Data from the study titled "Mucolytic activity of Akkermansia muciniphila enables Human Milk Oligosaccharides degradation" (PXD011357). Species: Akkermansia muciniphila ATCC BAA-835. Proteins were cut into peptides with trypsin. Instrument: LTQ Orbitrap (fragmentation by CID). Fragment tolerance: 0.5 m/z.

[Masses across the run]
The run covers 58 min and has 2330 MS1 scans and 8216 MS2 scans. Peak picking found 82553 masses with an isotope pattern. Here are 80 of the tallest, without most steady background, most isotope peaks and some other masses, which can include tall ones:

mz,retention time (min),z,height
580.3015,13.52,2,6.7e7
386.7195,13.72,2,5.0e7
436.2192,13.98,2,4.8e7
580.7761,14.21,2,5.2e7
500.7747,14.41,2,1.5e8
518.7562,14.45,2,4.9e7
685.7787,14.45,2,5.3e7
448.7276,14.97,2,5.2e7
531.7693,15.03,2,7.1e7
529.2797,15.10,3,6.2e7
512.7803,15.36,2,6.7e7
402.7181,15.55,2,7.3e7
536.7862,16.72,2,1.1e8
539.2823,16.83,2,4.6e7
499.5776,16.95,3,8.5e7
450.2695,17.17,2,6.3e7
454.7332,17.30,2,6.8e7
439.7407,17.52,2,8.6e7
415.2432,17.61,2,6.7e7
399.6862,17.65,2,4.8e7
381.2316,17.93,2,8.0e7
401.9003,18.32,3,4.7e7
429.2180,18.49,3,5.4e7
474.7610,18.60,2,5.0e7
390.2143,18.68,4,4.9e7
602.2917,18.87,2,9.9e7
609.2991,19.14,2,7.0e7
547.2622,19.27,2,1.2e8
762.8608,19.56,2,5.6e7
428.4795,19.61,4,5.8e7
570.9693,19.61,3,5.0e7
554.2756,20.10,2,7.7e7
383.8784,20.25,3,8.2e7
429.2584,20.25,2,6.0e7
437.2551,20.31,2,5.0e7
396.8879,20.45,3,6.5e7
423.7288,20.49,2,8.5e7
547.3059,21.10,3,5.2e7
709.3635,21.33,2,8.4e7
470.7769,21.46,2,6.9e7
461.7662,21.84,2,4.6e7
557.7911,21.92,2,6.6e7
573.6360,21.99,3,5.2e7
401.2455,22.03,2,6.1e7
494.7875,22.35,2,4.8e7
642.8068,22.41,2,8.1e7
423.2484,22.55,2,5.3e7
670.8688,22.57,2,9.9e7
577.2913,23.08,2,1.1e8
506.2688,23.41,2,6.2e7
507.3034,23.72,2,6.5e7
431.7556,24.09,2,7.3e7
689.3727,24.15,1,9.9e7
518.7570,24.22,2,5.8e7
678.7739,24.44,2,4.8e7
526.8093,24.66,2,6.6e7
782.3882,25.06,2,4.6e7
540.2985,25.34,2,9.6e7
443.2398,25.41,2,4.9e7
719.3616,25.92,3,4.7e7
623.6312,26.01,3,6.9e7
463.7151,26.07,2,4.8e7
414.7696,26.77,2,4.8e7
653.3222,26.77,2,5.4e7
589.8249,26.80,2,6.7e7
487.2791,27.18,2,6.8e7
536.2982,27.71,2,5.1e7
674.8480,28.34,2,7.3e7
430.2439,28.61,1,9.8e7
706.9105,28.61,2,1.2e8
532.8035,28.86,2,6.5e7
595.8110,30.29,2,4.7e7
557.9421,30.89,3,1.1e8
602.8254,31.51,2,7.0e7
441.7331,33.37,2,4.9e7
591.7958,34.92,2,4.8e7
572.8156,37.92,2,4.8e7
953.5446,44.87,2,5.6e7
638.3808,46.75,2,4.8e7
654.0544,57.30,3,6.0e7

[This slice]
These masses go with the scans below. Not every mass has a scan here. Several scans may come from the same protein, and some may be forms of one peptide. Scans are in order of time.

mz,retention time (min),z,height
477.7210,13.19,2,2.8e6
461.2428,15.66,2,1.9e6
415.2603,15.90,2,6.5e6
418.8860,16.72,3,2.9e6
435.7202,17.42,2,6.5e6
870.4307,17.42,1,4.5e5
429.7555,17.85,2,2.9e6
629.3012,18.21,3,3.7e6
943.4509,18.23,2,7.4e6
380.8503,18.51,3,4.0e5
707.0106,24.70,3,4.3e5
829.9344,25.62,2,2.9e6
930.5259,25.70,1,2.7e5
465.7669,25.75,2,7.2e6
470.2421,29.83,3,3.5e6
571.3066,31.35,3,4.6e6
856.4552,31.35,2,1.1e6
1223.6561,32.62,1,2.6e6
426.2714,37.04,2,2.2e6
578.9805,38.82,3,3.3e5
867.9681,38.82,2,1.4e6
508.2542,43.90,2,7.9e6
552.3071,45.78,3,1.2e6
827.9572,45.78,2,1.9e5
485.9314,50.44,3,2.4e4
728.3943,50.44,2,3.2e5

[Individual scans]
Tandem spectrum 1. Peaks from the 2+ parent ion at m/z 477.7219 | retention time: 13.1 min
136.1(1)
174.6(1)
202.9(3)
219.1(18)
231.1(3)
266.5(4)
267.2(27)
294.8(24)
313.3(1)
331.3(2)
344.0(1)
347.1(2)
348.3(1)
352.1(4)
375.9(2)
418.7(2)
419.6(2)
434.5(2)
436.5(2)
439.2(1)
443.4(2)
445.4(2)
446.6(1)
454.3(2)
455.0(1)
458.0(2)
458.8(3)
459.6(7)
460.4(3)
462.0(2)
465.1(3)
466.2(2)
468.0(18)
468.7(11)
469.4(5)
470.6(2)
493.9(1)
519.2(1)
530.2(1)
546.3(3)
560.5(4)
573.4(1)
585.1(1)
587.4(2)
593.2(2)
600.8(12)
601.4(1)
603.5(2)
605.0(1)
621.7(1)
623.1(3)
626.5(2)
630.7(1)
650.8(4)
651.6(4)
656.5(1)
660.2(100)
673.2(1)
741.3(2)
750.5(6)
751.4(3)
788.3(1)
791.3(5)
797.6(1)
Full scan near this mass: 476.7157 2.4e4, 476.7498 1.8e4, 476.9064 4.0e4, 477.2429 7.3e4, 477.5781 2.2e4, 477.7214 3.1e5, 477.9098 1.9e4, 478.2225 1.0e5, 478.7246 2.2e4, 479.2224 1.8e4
Assignment: YMGGGDNIK
Chance of being right: 98%
Protein: site-specific DNA-methyltransferase (adenine-specific) (Amuc_1915, B2UNL2)
Labelled peaks:
a2: 267.2
b2: 294.8
b3: 352.1
precursor-H2O^2: 468.7
y5: 546.3
y7: 660.2

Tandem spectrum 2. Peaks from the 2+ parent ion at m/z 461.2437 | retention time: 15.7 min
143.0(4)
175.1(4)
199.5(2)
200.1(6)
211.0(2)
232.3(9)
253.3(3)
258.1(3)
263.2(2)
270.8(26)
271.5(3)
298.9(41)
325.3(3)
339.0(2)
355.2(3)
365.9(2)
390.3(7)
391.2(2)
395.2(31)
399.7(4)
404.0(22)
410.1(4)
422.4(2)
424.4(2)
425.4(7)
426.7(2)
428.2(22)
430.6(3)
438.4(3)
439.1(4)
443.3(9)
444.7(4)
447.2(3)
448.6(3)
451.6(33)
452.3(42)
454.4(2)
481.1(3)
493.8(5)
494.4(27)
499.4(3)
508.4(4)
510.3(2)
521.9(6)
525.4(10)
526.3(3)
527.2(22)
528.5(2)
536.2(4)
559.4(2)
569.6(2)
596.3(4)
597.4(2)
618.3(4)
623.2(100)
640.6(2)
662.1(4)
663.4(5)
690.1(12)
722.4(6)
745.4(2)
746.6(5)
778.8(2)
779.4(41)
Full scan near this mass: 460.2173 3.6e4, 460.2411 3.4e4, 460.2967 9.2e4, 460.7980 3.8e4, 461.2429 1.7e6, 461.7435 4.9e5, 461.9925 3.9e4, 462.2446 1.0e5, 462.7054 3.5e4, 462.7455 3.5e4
Assignment: AAGVEVYGR
Chance of being right: 99%
Protein: D-alanine--D-alanine ligase (ddl, B2UPW3)
Labelled peaks:
b2: 143.0
y1: 175.1
b3: 200.1
y2: 232.3
b4: 298.9
y3: 395.2
b5: 428.2
precursor-H2O^2: 452.3
y4: 494.4
b6: 527.2
y5: 623.2
b7: 690.1
y6: 722.4
y7: 779.4

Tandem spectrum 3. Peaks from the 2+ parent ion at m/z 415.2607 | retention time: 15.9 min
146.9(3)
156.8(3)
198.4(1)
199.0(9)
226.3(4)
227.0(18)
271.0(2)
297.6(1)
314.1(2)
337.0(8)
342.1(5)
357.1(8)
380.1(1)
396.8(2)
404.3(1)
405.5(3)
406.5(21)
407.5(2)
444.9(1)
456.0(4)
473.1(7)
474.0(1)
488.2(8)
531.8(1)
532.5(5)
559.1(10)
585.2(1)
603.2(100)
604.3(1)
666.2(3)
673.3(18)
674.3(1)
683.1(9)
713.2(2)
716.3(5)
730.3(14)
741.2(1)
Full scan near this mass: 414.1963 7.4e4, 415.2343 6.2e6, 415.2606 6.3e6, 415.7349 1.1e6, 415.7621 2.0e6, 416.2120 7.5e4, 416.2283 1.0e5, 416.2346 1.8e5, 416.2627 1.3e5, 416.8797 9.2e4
Assignment: LLASQGIK
Chance of being right: 80%
Protein: Dihydrodipicolinate synthetase (Amuc_1946, B2UNP3), if the peptide is right
Labelled peaks:
y1: 146.9
a2: 199.0
b2: 227.0
a4: 357.1
y6: 603.2
y6 isotope: 604.3
b7-NH3: 666.2
b7: 683.1
y7: 716.3

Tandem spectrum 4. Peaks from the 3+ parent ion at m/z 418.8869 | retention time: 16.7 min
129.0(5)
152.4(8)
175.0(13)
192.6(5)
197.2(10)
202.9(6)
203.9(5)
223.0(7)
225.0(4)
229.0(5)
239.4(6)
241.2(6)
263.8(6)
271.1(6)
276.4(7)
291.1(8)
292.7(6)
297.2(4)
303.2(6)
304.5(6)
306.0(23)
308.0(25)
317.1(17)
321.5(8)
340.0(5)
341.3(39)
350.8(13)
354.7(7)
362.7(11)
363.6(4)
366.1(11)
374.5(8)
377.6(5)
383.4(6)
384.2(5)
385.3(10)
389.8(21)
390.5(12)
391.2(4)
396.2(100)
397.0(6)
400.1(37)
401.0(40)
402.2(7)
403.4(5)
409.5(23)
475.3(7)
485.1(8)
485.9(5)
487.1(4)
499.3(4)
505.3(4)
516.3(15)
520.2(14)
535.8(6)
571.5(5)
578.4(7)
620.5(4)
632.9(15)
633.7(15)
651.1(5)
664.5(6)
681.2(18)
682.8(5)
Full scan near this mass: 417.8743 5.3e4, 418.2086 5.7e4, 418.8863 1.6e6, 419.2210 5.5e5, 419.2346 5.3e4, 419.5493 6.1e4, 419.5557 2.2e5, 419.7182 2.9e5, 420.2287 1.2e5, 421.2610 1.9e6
Assignment: unassigned

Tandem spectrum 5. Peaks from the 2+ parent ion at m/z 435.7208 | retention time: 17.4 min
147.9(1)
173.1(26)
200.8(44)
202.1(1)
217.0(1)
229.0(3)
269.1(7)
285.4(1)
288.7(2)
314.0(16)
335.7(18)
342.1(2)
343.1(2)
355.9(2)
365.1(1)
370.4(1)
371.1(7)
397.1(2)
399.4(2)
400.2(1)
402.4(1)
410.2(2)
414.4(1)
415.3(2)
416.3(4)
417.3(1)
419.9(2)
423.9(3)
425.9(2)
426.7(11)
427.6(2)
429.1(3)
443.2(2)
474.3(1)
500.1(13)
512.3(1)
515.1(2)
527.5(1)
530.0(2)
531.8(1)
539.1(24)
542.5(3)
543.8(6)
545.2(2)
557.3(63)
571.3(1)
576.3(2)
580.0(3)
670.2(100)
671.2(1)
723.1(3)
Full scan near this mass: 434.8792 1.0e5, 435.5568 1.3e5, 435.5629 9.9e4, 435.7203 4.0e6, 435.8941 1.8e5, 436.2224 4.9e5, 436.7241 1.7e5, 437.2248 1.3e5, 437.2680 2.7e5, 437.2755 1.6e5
Assignment: SLLGGSAHE
Chance of being right: 99%
Protein: site-specific DNA-methyltransferase (adenine-specific) (Amuc_1915, B2UNL2)
Labelled peaks:
a2: 173.1
b2: 200.8
b3: 314.0
y7^2: 335.7
y3: 355.9
b4: 371.1
precursor-H2O^2: 426.7
y4: 443.2
y5: 500.1
b6: 515.1
y6-H2O: 539.1
y6: 557.3
y7: 670.2
y7 isotope: 671.2
b8: 723.1

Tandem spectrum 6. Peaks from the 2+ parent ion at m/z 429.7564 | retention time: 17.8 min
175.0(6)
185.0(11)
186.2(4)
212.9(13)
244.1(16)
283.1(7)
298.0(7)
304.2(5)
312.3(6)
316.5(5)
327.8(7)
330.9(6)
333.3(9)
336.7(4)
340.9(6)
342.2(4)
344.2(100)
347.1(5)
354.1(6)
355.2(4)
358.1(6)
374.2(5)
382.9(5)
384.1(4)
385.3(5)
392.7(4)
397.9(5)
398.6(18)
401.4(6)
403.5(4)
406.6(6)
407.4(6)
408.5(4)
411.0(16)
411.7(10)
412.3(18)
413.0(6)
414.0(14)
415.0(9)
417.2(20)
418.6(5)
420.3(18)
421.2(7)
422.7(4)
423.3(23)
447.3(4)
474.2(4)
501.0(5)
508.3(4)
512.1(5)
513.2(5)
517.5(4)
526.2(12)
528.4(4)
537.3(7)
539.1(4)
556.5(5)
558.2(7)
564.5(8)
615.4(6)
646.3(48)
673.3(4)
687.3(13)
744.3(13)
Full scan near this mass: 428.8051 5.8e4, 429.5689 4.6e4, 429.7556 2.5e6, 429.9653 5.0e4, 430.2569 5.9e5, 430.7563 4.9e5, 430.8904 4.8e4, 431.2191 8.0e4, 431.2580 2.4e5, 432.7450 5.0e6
Assignment: IVDVVSAR
Chance of being right: 80%
Protein: site-specific DNA-methyltransferase (adenine-specific) (Amuc_1915, B2UNL2), if the peptide is right
Labelled peaks:
y1: 175.0
a2: 185.0
b2: 212.9
y3: 333.3
y4-H2O: 414.0
y5-H2O: 513.2
b5: 526.2
y6: 646.3

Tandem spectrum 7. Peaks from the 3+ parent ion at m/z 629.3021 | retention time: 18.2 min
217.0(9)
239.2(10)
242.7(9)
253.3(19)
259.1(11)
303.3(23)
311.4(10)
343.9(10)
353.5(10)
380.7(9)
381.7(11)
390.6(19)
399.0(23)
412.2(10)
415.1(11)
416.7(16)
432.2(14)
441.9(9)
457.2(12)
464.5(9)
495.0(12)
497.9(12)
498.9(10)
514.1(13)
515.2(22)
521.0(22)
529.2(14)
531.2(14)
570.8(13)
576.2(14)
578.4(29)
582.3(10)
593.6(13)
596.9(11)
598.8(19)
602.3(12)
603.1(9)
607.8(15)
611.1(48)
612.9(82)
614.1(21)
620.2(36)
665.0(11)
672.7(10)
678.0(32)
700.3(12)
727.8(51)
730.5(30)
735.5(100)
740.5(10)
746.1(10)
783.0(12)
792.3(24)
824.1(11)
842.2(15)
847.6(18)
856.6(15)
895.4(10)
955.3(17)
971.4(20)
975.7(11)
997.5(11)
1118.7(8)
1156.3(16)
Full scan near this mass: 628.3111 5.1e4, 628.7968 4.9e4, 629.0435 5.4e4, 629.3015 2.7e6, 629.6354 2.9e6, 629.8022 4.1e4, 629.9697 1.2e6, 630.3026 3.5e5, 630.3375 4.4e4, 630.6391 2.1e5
Assignment: ASEEPVSEQQAQAVEGAR
Chance of being right: 99%
Protein: Glycoside hydrolase family 31 (Amuc_1008, B2UQU9)
Labelled peaks:
b4-H2O: 399.0
y4: 432.2
b5 or y5-NH3: 514.1
y10^2: 529.2
y5: 531.2
y11^2: 593.6
y6: 602.3
b6: 612.9
b13^2: 678.0
b14^2: 727.8
y7: 730.5
y14^2: 735.5
b15^2: 792.3
b11: 1156.3

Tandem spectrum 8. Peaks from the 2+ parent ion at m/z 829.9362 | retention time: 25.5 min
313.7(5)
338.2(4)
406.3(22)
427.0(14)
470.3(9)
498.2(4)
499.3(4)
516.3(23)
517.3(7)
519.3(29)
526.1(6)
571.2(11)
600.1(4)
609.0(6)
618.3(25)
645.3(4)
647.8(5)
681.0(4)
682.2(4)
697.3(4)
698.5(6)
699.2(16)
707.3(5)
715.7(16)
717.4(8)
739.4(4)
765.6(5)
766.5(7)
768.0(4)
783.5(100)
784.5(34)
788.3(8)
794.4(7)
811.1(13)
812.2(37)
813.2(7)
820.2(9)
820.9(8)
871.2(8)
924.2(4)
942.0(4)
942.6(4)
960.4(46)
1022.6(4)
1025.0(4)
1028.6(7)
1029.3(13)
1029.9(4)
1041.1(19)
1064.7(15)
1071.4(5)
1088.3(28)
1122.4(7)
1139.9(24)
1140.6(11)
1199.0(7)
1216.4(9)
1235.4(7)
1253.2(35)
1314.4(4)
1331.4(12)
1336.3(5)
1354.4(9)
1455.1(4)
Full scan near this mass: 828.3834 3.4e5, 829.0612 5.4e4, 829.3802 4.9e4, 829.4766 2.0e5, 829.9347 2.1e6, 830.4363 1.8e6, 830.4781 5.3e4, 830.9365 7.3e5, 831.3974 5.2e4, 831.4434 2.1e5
Assignment: LDVDQQGDAVVITTGK
Chance of being right: 99%
Protein: Glycoside hydrolase family 31 (Amuc_1008, B2UQU9)
Labelled peaks:
y4: 406.3
y5: 519.3
b5: 571.2
y12^2: 609.0
y6: 618.3
b6-H2O: 681.0
b6-NH3: 682.2
b6: 699.2
y14^2: 715.7
y7: 717.4
y8: 788.3
b8: 871.2
b9-H2O: 924.2
y10: 960.4
y11-NH3: 1071.4
y11: 1088.3
b11-H2O: 1122.4
b11: 1140.6
y12: 1216.4
b12-H2O: 1235.4
b12: 1253.2
y13-NH3: 1314.4
y13: 1331.4
b13: 1354.4

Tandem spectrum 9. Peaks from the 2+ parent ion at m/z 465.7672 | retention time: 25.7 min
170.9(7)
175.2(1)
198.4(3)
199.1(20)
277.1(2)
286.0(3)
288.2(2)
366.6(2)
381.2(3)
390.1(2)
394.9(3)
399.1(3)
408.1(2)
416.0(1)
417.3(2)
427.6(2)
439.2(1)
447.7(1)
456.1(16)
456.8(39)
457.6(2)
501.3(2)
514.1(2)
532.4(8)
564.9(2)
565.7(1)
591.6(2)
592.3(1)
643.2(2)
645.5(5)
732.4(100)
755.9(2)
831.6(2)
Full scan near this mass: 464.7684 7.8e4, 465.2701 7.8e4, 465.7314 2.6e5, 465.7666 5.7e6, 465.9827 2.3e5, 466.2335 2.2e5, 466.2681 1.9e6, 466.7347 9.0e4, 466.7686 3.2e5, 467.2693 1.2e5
Assignment: VVSLDEIR
Chance of being right: 99%
Protein: site-specific DNA-methyltransferase (adenine-specific) (Amuc_1915, B2UNL2)
Labelled peaks:
b2: 199.1
b3: 286.0
y6^2: 366.6
b4-H2O: 381.2
y3: 417.3
precursor-H2O^2: 456.8
y4: 532.4
y5: 645.5
y6: 732.4

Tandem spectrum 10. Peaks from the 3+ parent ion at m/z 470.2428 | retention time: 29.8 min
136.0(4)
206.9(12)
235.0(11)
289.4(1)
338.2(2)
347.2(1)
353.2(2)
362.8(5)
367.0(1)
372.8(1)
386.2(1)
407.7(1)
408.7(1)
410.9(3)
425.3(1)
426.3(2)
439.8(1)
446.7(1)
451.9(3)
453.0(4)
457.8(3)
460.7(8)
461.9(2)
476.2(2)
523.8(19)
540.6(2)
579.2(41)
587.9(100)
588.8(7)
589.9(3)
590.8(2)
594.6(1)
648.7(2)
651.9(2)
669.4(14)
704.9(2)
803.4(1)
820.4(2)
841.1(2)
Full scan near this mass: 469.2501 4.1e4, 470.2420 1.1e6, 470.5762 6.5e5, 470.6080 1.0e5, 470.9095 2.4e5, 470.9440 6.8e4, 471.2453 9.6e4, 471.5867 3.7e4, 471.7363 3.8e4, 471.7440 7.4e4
Assignment: AYQLLDDEWKK
Chance of being right: 99%
Protein: site-specific DNA-methyltransferase (adenine-specific) (Amuc_1915, B2UNL2)
Labelled peaks:
immonium Y: 136.0
a2: 206.9
b2: 235.0
y6^2: 410.9
y8^2: 523.8
y9-H2O^2 or y9-NH3^2: 579.2
y9^2: 587.9
y10^2: 669.4

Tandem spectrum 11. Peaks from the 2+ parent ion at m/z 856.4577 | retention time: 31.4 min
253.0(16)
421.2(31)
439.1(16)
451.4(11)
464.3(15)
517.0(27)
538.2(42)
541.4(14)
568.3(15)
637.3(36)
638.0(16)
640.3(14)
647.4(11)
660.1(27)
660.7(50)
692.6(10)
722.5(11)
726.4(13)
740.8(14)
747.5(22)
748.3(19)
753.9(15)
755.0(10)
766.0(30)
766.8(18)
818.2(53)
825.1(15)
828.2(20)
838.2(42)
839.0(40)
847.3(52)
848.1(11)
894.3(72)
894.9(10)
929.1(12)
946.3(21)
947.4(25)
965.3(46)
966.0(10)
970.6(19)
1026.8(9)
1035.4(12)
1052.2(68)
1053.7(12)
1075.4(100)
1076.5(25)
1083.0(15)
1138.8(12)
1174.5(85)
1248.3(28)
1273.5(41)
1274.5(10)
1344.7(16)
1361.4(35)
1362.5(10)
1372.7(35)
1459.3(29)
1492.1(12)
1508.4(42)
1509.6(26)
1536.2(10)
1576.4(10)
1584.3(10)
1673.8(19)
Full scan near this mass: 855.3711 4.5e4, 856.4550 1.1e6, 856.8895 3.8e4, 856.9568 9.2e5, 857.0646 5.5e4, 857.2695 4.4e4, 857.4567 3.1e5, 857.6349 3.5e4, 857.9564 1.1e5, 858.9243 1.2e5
Assignment: DHSVVVEQASPVLFGK
Chance of being right: 99%
Protein: Glycoside hydrolase family 31 (Amuc_1008, B2UQU9)
Labelled peaks:
b2: 253.0
b4: 439.1
y4: 464.3
b5 or y10^2: 538.2
b6 or y12^2: 637.3
y6: 660.1
y7: 747.5
b7: 766.0
b7 isotope: 766.8
y8: 818.2
precursor-H2O^2: 847.3
b8: 894.3
y9: 946.3
b9: 965.3
b10: 1052.2
y10: 1075.4
y10 isotope: 1076.5
y11: 1174.5
b12: 1248.3
y12: 1273.5
y12 isotope: 1274.5
b13: 1361.4
b13 isotope: 1362.5
y13: 1372.7
b14: 1508.4

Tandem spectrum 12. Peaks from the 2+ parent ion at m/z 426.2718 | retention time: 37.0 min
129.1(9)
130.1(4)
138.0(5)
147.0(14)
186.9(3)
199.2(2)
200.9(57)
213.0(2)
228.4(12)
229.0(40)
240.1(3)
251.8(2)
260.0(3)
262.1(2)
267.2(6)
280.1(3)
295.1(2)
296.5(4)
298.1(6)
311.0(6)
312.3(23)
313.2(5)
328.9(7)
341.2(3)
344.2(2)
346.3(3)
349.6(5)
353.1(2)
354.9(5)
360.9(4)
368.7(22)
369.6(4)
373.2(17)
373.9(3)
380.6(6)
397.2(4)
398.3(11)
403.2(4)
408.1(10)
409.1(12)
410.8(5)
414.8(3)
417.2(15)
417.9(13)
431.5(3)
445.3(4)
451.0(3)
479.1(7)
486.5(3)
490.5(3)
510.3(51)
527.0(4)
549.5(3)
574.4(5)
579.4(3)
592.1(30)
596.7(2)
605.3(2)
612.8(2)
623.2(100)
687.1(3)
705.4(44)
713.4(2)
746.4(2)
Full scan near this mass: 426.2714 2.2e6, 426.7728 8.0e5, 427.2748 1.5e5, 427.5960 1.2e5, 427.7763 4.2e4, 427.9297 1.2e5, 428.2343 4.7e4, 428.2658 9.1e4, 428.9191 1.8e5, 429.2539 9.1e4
Assignment: DLLHLIK
Chance of being right: 50%
Alternative assignments: DLIHLLK [50%]
Protein: site-specific DNA-methyltransferase (adenine-specific) (Amuc_1915, B2UNL2)
Labelled peaks (first sequence):
y1-H2O: 129.1
y1: 147.0
a2: 200.9
b2: 229.0
y2: 260.0
y5^2: 312.3
y6^2: 368.7
y3: 373.2
precursor-H2O^2: 417.2
b4: 479.1
y4: 510.3
b5: 592.1
y5: 623.2
b6: 705.4

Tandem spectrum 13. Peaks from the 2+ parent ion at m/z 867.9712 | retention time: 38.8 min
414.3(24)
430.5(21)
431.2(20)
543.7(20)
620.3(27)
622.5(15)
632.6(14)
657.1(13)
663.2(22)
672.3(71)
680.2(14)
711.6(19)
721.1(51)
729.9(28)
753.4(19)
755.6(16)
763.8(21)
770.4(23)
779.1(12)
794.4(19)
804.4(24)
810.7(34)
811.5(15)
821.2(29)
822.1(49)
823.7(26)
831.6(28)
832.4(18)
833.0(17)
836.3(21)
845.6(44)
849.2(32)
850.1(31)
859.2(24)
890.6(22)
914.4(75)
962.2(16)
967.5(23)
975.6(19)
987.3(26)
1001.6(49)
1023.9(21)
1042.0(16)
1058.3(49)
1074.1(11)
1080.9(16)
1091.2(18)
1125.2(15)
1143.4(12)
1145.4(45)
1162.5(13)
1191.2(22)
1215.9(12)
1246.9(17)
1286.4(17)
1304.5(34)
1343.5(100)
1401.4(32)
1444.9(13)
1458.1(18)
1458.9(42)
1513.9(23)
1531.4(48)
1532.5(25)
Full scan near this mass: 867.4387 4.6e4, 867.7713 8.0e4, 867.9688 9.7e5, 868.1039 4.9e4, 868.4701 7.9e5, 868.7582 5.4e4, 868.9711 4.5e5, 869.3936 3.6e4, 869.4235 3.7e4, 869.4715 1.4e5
Assignment: IYDPTSGSGSLLINIGK
Chance of being right: 99%
Protein: site-specific DNA-methyltransferase (adenine-specific) (Amuc_1915, B2UNL2)
Labelled peaks:
y4: 431.2
y6: 657.1
y14^2: 672.3
y15^2: 729.9
y7: 770.4
b8: 821.2
y9: 914.4
y10: 1001.6
y11: 1058.3
y12: 1145.4
b13-H2O: 1286.4
b13: 1304.5
y14: 1343.5
y15: 1458.9

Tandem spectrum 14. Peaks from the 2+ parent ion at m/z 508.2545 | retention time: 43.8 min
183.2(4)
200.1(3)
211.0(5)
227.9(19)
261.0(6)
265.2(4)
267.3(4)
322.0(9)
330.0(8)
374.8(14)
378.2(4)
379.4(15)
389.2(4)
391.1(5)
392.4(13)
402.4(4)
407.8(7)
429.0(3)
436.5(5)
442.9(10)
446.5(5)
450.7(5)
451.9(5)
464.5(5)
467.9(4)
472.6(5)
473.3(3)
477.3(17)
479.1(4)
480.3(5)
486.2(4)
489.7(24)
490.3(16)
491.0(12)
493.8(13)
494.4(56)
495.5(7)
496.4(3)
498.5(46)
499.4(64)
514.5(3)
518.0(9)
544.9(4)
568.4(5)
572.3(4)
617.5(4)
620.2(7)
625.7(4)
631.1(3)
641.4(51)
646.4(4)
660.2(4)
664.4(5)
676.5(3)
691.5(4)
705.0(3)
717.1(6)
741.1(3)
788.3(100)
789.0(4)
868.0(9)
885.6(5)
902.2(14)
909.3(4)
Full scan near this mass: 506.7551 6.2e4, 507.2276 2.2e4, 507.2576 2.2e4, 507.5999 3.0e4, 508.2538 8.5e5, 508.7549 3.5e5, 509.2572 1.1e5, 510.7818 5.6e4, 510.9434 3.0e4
Assignment: unidentified

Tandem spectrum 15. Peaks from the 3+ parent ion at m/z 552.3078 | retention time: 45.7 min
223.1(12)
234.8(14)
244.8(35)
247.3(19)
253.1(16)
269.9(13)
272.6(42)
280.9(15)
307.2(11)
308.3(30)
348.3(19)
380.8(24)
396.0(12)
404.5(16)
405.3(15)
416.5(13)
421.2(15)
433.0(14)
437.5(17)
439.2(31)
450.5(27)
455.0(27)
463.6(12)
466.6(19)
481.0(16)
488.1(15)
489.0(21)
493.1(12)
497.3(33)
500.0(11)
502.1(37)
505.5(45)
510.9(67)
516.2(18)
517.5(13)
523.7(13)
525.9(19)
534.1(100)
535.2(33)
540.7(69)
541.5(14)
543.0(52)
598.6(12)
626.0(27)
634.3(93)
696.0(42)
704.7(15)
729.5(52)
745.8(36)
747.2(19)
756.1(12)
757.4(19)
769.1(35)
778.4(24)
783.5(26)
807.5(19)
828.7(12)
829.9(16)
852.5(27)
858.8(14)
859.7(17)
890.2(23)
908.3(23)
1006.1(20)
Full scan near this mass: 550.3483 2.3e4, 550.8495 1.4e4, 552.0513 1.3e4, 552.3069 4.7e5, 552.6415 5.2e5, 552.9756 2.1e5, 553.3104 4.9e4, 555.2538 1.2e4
Assignment: VFDKVFATLETGLSK
Chance of being right: 99%
Protein: site-specific DNA-methyltransferase (adenine-specific) (Amuc_1915, B2UNL2)
Labelled peaks:
b2: 247.3
b7^2 or y4: 404.5
b8^2: 455.0
y5: 505.5
y10^2: 534.1
y6: 634.3
y14^2: 778.4
b7: 807.5

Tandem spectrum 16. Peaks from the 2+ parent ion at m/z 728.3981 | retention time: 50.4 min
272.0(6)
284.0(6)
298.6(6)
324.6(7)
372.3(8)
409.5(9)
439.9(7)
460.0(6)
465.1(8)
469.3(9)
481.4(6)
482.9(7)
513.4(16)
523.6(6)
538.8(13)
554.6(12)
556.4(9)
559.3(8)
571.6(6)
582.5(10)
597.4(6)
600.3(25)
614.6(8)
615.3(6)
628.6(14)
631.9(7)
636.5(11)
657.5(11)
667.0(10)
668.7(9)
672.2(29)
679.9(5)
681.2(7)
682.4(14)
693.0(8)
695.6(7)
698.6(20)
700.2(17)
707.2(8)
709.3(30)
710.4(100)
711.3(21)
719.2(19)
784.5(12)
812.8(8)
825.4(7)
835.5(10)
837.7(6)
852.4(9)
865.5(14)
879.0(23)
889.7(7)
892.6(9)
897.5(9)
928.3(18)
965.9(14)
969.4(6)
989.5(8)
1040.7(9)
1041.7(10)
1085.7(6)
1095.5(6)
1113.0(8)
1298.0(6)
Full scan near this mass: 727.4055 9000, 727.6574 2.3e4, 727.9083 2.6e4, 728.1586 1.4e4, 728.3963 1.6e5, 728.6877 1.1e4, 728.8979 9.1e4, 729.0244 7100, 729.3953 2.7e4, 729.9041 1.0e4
Assignment: ALMGWLGVDLGPAR
Chance of being right: 90%
Protein: Dihydrodipicolinate synthetase (Amuc_1946, B2UNP3)
Labelled peaks:
y5: 513.4
b5: 559.3
y6: 628.6
y12^2: 636.5
b6: 672.2
y13^2: 693.0
y7-NH3: 710.4
y8: 784.5
y9: 897.5
a11: 1085.7

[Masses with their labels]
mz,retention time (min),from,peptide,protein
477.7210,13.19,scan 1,YMGGGDNIK,site-specific DNA-methyltransferase (adenine-specific) (B2UNL2)
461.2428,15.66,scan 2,AAGVEVYGR,ddl
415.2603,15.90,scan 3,LLASQGIK (uncertain),"Dihydrodipicolinate synthetase (B2UNP3), if the peptide is right"
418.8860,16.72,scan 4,no label,-
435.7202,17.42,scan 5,SLLGGSAHE,site-specific DNA-methyltransferase (adenine-specific) (B2UNL2)
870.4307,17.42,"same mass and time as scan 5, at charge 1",SLLGGSAHE,site-specific DNA-methyltransferase (adenine-specific) (B2UNL2)
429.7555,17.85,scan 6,IVDVVSAR (uncertain),"site-specific DNA-methyltransferase (adenine-specific) (B2UNL2), if the peptide is right"
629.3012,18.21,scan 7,ASEEPVSEQQAQAVEGAR,Glycoside hydrolase family 31 (B2UQU9)
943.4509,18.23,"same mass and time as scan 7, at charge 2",ASEEPVSEQQAQAVEGAR,Glycoside hydrolase family 31 (B2UQU9)
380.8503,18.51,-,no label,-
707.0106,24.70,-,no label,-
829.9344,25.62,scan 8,LDVDQQGDAVVITTGK,Glycoside hydrolase family 31 (B2UQU9)
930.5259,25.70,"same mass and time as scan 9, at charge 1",VVSLDEIR,site-specific DNA-methyltransferase (adenine-specific) (B2UNL2)
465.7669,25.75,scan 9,VVSLDEIR,site-specific DNA-methyltransferase (adenine-specific) (B2UNL2)
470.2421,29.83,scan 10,AYQLLDDEWKK,site-specific DNA-methyltransferase (adenine-specific) (B2UNL2)
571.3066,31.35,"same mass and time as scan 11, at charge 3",DHSVVVEQASPVLFGK,Glycoside hydrolase family 31 (B2UQU9)
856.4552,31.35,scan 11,DHSVVVEQASPVLFGK,Glycoside hydrolase family 31 (B2UQU9)
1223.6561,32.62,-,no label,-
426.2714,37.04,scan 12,DLLHLIK (I or L uncertain),site-specific DNA-methyltransferase (adenine-specific) (B2UNL2)
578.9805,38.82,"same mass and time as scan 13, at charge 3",IYDPTSGSGSLLINIGK,site-specific DNA-methyltransferase (adenine-specific) (B2UNL2)
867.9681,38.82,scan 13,IYDPTSGSGSLLINIGK,site-specific DNA-methyltransferase (adenine-specific) (B2UNL2)
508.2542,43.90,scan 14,no label,-
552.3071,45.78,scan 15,VFDKVFATLETGLSK,site-specific DNA-methyltransferase (adenine-specific) (B2UNL2)
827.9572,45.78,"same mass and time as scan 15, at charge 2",VFDKVFATLETGLSK,site-specific DNA-methyltransferase (adenine-specific) (B2UNL2)
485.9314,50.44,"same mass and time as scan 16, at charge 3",ALMGWLGVDLGPAR,Dihydrodipicolinate synthetase (B2UNP3)
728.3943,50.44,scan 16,ALMGWLGVDLGPAR,Dihydrodipicolinate synthetase (B2UNP3)

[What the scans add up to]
- Scans 1, 5, 9, 10, 12, 13 and 15: 7 peptides of site-specific DNA-methyltransferase (adenine-specific) (Amuc_1915, B2UNL2). These scans cover residues 118-132, 146-152, 213-229, 234-242, 453-460, 596-606 and 845-853 of its 853 residues. Scan 6 may belong here too.
- Scans 7, 8 and 11: 3 peptides of Glycoside hydrolase family 31 (Amuc_1008, B2UQU9). These scans cover residues 31-48, 109-124 and 143-158 of its 1311 residues.